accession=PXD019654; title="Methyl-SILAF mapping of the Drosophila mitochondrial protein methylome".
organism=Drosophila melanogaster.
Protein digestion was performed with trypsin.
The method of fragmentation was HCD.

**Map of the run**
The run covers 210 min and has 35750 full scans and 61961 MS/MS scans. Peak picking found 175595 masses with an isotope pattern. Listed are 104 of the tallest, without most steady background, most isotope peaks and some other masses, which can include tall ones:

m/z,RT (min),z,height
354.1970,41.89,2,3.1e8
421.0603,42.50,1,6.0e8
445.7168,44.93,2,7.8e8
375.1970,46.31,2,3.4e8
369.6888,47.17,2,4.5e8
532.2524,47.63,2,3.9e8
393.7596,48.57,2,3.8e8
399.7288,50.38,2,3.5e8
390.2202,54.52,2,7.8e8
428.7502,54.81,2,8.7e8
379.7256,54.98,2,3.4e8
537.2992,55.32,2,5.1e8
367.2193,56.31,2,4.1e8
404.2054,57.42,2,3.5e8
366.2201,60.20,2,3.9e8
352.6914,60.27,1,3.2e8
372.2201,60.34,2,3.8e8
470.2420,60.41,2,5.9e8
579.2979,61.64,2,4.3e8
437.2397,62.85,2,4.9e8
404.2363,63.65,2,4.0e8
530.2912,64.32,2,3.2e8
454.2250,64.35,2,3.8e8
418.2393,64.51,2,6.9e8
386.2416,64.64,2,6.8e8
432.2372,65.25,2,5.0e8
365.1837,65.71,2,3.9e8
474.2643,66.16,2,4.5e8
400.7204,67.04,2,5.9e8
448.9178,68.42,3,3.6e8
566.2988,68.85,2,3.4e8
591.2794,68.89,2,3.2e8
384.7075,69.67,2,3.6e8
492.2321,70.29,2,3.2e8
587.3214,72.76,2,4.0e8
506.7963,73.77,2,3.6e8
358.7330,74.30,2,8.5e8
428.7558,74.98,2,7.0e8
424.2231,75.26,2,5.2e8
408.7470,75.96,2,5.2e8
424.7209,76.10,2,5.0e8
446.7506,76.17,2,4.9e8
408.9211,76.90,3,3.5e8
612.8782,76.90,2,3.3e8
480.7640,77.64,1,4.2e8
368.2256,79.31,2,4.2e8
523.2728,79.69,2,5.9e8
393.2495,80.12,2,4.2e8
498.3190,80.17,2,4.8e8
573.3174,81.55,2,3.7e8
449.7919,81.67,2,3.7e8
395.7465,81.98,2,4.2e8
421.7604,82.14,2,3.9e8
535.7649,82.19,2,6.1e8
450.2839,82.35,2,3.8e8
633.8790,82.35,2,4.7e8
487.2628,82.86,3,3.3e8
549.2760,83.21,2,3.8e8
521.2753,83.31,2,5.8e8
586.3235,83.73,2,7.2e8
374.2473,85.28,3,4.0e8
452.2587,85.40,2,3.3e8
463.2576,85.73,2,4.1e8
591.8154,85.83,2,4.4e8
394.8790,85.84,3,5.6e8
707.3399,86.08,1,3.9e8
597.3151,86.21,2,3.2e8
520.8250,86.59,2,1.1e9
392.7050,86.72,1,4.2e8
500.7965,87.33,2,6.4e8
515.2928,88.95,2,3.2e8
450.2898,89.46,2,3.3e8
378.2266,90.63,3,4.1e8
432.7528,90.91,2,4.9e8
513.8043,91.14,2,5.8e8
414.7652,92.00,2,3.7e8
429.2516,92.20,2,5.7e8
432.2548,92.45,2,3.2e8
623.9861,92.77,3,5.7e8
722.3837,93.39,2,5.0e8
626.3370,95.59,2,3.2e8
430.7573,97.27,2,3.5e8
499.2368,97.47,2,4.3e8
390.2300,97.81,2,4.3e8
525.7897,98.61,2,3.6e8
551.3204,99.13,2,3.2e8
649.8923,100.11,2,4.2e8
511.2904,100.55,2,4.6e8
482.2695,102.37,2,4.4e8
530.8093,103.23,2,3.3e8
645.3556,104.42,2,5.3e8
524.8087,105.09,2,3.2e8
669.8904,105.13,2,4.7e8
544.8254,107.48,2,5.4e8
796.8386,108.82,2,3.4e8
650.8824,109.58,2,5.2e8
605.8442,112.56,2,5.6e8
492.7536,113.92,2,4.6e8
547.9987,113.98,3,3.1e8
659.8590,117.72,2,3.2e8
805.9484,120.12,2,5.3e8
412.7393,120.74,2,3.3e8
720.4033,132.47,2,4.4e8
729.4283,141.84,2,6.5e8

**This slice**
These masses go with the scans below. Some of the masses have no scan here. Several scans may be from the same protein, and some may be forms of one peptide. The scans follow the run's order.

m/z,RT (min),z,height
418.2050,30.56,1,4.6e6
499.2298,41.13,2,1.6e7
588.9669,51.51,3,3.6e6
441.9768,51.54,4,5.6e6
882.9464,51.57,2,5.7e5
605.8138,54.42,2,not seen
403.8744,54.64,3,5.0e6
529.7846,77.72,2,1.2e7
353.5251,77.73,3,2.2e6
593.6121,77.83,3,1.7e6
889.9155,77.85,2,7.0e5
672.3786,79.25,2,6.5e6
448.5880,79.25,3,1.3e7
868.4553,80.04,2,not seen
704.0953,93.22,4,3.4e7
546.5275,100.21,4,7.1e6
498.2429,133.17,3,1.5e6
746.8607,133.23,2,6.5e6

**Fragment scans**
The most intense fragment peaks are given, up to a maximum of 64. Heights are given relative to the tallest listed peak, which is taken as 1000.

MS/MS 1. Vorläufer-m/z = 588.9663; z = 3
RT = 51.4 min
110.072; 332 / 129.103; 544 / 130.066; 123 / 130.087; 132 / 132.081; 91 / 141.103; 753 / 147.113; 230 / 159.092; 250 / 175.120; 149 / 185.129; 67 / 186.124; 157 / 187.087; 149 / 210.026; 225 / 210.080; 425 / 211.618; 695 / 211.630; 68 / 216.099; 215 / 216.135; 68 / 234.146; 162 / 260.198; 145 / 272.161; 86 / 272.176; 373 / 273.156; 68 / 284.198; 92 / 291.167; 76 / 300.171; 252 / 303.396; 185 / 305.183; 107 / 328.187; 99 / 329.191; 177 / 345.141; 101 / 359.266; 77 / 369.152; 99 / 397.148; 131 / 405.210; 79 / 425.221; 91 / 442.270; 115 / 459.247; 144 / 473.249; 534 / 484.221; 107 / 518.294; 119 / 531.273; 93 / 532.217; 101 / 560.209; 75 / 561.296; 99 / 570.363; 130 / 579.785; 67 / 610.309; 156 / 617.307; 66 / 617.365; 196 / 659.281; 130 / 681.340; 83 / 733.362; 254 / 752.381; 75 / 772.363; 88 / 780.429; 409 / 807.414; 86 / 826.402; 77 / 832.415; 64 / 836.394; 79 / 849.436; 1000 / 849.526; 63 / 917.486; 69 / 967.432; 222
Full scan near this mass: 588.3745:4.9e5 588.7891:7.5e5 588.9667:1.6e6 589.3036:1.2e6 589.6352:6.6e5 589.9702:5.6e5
Assignment: LWSQESGKPAAHPNSR [0.99]
Peak annotations:
110.07	imm H
159.09	imm W
175.12	y1
272.18	a2
273.16	internal SGK
300.17	b2
345.14	internal SQE
425.22	y8²⁺
473.25	y4
561.30	y11²⁺
610.31	y5
617.31	y12-NH3²⁺
681.34	y6
733.36	y14²⁺
752.38	y7
826.40	y15²⁺
832.42	y8-NH3
849.44	y8
Further peaks fit a co-eluting peptide: DGSHYVINGSK (2+), giving y1 147.11, y2 234.15, y3 291.17, b4 397.15, y4 405.21, y5 518.29, b5 560.21, y6 617.37, b6 659.28, b7 772.36, y7 780.43, y8 917.49

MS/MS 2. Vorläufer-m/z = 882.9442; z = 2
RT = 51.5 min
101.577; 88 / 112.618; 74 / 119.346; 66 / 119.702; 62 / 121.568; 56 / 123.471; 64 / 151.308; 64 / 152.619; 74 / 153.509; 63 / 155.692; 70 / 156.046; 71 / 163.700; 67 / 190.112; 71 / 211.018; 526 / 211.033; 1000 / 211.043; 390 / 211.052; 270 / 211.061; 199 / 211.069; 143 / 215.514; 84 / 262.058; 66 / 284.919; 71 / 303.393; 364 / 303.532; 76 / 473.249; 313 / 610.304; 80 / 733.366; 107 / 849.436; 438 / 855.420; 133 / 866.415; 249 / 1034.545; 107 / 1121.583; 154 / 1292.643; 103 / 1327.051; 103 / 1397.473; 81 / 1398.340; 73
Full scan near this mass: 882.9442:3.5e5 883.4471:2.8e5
The same neutral mass as scan 1, in a different charge state and at about the same time. Recurring here: that scan's y4, y5, y8 and y14²⁺.
Assignment: LWSQESGKPAAHPNSR [0.90]
Peak annotations:
473.25	y4
610.30	y5
733.37	y14²⁺
849.44	y8
1034.55	y10
1121.58	y11
1292.64	b12

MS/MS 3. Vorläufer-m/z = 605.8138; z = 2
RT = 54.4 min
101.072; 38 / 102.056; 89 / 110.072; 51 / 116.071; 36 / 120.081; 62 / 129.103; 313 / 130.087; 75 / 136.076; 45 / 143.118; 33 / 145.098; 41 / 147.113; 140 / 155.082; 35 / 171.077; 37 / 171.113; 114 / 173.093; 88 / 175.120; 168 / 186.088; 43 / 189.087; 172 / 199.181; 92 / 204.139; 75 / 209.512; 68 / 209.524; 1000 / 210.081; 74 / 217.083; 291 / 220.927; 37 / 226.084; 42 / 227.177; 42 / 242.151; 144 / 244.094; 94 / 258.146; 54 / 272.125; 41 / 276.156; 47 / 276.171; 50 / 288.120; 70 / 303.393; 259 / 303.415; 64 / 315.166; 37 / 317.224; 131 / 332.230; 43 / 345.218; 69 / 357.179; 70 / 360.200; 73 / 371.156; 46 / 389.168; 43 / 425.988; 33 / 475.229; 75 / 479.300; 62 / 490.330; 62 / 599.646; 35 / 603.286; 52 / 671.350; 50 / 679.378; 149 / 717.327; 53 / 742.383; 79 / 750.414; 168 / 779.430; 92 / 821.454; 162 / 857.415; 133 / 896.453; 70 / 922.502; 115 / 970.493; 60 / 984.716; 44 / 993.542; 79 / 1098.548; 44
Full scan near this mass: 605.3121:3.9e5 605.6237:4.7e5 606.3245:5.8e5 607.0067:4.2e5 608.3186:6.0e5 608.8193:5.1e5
Assignment: SEATAAAEFKGK picked at isotope +1 [0.99]
Peak annotations:
102.06	imm E
120.08	imm F
129.10	y1-H2O
130.09	y1-NH3
147.11	y1
189.09	a2
217.08	b2
272.13	internal AAE
288.12	b3
315.17	internal ATAA
332.23	y3
371.16	b4-H2O
389.17	b4
479.30	y4
679.38	y6
750.41	y7
821.45	y8
922.50	y9
993.54	y10

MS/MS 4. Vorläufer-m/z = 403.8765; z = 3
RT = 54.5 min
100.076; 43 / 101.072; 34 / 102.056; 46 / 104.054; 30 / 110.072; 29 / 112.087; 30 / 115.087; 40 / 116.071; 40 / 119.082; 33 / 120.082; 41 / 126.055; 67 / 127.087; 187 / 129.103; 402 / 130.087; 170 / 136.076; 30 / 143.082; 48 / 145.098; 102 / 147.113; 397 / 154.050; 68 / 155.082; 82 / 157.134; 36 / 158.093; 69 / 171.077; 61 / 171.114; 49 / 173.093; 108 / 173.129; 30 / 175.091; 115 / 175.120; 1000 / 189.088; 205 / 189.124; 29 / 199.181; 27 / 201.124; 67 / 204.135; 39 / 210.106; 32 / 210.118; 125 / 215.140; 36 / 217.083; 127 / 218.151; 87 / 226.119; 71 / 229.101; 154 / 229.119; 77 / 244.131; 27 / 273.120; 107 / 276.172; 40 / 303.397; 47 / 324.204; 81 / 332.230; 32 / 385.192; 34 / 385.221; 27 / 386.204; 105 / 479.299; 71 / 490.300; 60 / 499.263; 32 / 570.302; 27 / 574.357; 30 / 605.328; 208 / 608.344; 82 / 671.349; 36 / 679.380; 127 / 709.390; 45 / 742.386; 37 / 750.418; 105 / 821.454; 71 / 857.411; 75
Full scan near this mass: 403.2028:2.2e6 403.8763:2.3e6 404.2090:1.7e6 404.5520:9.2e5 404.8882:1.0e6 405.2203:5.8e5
Assignment: SEATAAAEFKGK [0.99]
Peak annotations:
102.06	imm E
120.08	imm F
129.10	y1-H2O
130.09	y1-NH3
147.11	y1
189.09	a2
204.14	y2
217.08	b2
226.12	internal ATA-H2O
244.13	internal ATA
332.23	y3
479.30	y4
608.34	y5
679.38	y6
750.42	y7
821.45	y8

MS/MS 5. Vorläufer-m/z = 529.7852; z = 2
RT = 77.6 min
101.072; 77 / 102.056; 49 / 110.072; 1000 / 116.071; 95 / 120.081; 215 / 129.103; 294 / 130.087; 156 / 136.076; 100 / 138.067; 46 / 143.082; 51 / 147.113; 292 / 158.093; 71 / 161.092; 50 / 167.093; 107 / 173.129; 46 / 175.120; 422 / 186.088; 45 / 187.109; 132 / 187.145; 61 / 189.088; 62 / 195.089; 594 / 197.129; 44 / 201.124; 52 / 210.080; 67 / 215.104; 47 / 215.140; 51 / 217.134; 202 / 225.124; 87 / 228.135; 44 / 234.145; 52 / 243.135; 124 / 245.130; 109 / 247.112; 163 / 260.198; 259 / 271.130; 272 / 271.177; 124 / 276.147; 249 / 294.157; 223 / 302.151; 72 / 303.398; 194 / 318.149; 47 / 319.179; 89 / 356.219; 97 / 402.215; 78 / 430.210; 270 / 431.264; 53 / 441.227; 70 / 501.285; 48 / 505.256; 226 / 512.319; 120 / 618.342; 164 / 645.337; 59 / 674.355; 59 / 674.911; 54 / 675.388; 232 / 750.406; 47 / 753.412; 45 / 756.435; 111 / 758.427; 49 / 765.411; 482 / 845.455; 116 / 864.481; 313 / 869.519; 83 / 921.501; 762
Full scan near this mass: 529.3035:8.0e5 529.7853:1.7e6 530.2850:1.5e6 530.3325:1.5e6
Assignment: HGVFIGAAMR [0.99]
Peak annotations:
110.07	imm H
120.08	imm F
143.08	internal AA
158.09	y1-NH3
167.09	a2
175.12	y1
195.09	b2
276.15	b3-H2O
294.16	b3
441.23	b4
505.26	y5
618.34	y6
753.41	b8
765.41	y7
864.48	y8
921.50	y9

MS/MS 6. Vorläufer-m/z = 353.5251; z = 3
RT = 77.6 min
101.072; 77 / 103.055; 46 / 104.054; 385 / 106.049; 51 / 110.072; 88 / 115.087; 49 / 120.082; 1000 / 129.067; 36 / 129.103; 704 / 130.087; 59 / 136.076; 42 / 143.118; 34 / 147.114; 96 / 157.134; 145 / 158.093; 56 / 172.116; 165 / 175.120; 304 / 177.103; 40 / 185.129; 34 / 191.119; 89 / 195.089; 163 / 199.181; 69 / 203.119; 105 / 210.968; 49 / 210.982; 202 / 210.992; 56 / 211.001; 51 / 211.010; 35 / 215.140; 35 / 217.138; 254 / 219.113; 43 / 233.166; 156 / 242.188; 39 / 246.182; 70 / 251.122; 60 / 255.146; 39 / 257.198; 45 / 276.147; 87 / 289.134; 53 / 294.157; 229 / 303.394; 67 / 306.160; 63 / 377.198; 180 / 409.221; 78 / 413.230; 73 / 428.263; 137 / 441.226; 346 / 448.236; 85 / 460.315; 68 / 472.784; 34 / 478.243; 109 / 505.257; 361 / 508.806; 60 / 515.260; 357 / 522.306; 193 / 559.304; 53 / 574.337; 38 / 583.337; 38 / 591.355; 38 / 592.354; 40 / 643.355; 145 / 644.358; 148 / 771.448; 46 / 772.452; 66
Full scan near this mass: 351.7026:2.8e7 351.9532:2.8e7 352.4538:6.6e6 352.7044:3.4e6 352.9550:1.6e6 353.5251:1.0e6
Same neutral mass as scan 5, at another charge and at about the same time. Shared peaks include scan 5's b2, b3, b4, y1 and y5.
Assignment: HGVFIGAAMR [0.99]
Peak annotations:
101.07	internal GA-CO
104.05	imm M
110.07	imm H
120.08	imm F
129.07	internal GA
158.09	y1-NH3
175.12	y1
195.09	b2
276.15	b3-H2O
289.13	y2-NH3
294.16	b3
306.16	y2
377.20	y3
413.23	a4
441.23	b4
448.24	y4
505.26	y5

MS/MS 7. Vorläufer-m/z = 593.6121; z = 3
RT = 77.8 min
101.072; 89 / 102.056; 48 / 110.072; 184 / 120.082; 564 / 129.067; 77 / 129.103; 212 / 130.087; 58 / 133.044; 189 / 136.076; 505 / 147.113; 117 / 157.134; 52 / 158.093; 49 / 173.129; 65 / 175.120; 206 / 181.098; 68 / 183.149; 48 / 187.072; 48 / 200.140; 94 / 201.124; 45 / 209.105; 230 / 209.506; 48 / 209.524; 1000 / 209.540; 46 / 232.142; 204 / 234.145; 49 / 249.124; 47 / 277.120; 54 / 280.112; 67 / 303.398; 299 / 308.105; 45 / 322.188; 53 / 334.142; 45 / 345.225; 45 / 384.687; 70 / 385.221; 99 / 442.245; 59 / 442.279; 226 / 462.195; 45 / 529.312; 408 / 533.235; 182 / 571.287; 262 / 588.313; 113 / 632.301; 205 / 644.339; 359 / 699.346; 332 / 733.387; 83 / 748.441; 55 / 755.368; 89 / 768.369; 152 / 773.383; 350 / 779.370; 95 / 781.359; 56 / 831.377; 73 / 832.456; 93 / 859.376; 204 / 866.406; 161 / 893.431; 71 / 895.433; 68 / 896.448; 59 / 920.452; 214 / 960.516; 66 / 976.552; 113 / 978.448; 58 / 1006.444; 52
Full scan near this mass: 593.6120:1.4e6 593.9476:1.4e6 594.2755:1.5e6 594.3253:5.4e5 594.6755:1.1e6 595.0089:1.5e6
Assignment: RVEGEQC[+57.0215]FEDSPIGR [0.99]
Peak annotations:
101.07	imm Q
102.06	imm E
120.08	imm F
133.04	imm C(cam)
158.09	y1-NH3
175.12	y1
232.14	y2
345.23	y3
385.22	b3
442.25	b4
442.28	y4
529.31	y5
571.29	b5
644.34	y6
699.35	b6
755.37	y7-H2O
773.38	y7
831.38	a7
859.38	b7
920.45	y8
978.45	a8
1006.44	b8

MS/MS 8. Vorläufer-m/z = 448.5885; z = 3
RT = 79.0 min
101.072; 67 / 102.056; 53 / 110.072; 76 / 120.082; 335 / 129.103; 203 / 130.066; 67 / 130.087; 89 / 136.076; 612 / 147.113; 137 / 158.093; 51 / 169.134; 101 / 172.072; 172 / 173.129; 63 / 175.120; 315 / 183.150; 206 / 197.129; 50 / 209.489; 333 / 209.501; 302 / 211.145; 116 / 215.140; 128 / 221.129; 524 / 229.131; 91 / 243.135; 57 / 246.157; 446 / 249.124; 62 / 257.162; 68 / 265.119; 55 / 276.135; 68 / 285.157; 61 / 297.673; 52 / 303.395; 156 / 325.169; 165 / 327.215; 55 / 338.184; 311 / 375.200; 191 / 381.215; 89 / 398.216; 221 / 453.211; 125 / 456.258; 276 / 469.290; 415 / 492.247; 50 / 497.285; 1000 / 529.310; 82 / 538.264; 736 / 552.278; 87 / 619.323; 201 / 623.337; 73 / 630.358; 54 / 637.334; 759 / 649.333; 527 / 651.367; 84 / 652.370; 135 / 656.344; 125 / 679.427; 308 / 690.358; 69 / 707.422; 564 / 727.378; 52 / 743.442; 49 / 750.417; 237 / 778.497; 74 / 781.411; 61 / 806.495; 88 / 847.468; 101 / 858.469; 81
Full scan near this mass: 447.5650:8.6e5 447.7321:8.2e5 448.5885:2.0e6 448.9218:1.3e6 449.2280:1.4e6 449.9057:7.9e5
Assignment: RPSGVPLVYEAR [0.99]
Peak annotations:
102.06	imm E
136.08	imm Y
158.09	y1-NH3
169.13	internal VP-CO
175.12	y1
183.15	internal PL-CO
197.13	internal VP
211.15	internal PL
229.13	y2-NH3
246.16	y2
297.67	b6²⁺
375.20	y3
398.22	b4
469.29	a5
497.29	b5
538.26	y4
619.32	y5-H2O
637.33	y5
679.43	a7
707.42	b7
750.42	y6
778.50	a8
806.50	b8
847.47	y7

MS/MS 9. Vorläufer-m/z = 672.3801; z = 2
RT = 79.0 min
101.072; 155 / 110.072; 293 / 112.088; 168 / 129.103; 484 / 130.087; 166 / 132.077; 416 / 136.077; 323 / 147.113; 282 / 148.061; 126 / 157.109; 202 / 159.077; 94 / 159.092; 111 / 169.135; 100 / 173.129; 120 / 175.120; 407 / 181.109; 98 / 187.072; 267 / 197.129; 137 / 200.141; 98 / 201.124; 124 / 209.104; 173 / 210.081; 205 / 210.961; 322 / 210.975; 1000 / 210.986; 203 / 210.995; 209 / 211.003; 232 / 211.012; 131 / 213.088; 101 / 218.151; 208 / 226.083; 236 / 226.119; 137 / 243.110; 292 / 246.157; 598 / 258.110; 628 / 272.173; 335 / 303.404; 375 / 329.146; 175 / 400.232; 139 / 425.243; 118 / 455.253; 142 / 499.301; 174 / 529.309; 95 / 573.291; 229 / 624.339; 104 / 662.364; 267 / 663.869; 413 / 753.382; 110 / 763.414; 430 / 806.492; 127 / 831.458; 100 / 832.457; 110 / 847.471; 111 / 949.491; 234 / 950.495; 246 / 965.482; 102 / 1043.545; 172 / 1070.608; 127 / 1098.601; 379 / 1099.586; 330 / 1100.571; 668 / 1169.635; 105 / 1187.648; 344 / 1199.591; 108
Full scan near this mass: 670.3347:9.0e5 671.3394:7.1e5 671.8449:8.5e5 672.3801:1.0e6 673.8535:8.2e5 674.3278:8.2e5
The same neutral mass as scan 8, at another charge and at about the same time. The peaks in common include that scan's b8, y1, y2 and y7.
Assignment: RPSGVPLVYEAR [0.90]
Peak annotations:
112.09	imm R-NH3
136.08	imm Y
157.11	y1-H2O
175.12	y1
246.16	y2
663.87	precursor-NH3²⁺
806.49	b8
847.47	y7
1070.61	a10
1098.60	b10
1169.64	b11
1187.65	y11

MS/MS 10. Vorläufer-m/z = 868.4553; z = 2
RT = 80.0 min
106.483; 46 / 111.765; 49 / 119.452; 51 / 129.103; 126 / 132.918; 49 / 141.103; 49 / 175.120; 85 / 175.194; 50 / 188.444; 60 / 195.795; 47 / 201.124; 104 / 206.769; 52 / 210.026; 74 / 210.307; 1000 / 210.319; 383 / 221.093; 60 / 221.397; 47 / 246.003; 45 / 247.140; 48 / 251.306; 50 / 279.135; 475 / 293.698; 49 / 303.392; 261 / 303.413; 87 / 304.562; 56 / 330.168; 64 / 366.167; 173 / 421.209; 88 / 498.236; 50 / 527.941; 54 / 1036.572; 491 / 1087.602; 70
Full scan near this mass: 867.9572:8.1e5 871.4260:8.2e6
Assignment: none found

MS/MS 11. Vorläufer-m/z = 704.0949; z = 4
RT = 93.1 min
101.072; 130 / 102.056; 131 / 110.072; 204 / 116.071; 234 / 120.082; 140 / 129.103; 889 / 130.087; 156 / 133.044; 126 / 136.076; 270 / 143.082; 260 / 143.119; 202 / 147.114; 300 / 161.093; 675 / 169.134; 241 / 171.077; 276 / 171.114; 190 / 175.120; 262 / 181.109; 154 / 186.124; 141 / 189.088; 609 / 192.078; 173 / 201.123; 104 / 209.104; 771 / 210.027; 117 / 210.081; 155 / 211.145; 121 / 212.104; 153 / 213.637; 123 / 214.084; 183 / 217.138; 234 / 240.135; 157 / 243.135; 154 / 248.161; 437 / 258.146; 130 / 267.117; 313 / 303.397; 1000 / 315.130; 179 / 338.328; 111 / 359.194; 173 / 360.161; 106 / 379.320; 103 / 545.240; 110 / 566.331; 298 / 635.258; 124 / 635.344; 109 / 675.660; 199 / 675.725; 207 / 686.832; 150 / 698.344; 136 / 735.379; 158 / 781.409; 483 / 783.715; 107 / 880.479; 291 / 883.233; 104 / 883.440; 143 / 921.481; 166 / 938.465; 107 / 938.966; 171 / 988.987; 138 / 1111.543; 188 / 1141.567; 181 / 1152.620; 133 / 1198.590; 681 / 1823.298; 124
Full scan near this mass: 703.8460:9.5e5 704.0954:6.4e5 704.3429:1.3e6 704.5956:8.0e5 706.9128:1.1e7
Assignment: none found

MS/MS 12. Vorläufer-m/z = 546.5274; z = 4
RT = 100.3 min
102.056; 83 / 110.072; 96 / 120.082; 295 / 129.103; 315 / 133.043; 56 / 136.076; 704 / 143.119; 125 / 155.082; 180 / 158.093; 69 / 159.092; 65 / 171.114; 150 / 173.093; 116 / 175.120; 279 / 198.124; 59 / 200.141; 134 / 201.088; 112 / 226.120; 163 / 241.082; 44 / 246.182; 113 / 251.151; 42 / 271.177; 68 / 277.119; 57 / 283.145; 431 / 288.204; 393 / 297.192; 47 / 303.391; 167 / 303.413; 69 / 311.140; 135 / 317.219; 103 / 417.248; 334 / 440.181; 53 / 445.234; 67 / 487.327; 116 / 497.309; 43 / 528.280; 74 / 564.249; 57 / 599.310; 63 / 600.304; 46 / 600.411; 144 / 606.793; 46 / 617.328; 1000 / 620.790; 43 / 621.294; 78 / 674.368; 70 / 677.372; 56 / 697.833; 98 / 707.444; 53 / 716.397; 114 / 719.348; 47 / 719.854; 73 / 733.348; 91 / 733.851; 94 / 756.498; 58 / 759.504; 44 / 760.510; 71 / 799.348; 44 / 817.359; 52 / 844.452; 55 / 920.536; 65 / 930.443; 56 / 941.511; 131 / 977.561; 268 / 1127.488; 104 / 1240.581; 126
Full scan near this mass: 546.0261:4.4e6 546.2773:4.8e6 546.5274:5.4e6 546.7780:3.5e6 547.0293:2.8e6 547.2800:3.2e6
Assignment: YFEEQVGHHLPGAVAEELR picked at isotope +2 [0.99]
Peak annotations:
102.06	imm E
110.07	imm H
120.08	imm F
136.08	imm Y
143.12	internal AV-CO
155.08	internal PG
158.09	y1-NH3
171.11	internal AV
173.09	internal AE-CO
175.12	y1
201.09	internal AE
226.12	internal PGA
251.15	internal HL
271.18	y2-NH3
277.12	internal FE
283.15	a2
288.20	y2
311.14	b2
417.25	y3
440.18	b3
445.23	internal GHHL
528.28	y4-H2O
564.25	b9²⁺
599.31	y5-H2O
600.30	y5-NH3
617.33	y5
620.79	b10²⁺
621.29	b10²⁺ 13C
697.83	b12²⁺
716.40	y6
733.35	b13²⁺
733.85	b13²⁺ 13C
844.45	y8
941.51	y9
1127.49	b9
1240.58	b10

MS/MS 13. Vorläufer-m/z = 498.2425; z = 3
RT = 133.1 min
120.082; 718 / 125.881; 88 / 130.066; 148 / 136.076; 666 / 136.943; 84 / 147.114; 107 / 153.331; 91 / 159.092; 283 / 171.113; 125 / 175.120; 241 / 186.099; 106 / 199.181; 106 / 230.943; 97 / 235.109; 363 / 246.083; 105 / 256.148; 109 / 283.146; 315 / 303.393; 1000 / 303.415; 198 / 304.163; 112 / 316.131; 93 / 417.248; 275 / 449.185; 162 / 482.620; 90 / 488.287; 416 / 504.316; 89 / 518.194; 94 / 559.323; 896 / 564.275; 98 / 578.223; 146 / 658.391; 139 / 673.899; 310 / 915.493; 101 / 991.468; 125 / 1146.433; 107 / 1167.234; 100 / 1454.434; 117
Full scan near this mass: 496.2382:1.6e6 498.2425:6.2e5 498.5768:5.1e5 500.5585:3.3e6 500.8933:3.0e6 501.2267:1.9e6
Assignment: DFWEQEVAAIER [0.99]
Peak annotations:
120.08	imm F
159.09	imm W
171.11	internal VA
175.12	y1
235.11	a2
304.16	y2
316.13	internal WE
417.25	y3
449.19	b3
488.29	y4
559.32	y5
578.22	b4
658.39	y6
915.49	y8

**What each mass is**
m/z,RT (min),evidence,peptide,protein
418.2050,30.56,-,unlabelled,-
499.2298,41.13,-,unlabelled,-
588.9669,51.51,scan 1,LWSQESGKPAAHPNSR,Pepck2
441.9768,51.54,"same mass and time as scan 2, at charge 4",LWSQESGKPAAHPNSR,Pepck2
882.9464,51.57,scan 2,LWSQESGKPAAHPNSR,Pepck2
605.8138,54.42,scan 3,SEATAAAEFKGK picked at isotope +1,Pepck2
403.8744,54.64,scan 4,SEATAAAEFKGK,Pepck2
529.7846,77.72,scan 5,HGVFIGAAMR,Pepck2
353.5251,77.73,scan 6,HGVFIGAAMR,Pepck2
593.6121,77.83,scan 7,RVEGEQC[+57.0215]FEDSPIGR,Pepck2
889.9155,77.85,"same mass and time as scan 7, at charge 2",RVEGEQC[+57.0215]FEDSPIGR,Pepck2
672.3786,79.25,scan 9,RPSGVPLVYEAR,Pepck2
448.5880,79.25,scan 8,RPSGVPLVYEAR,Pepck2
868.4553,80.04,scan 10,unlabelled,-
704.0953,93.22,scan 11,unlabelled,-
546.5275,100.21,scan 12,YFEEQVGHHLPGAVAEELR picked at isotope +2,Pepck2
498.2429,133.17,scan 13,DFWEQEVAAIER,Pepck2
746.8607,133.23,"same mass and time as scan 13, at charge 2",DFWEQEVAAIER,Pepck2

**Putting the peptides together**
- Scans 1, 2, 3, 4, 5, 6, 7, 8, 9, 12 and 13: 7 peptides of Phosphoenolpyruvate carboxykinase [GTP] (Pepck2, Q7JXB5). These scans cover residues 408-423, 455-466, 470-491, 559-573 and 599-629 of its 638 residues.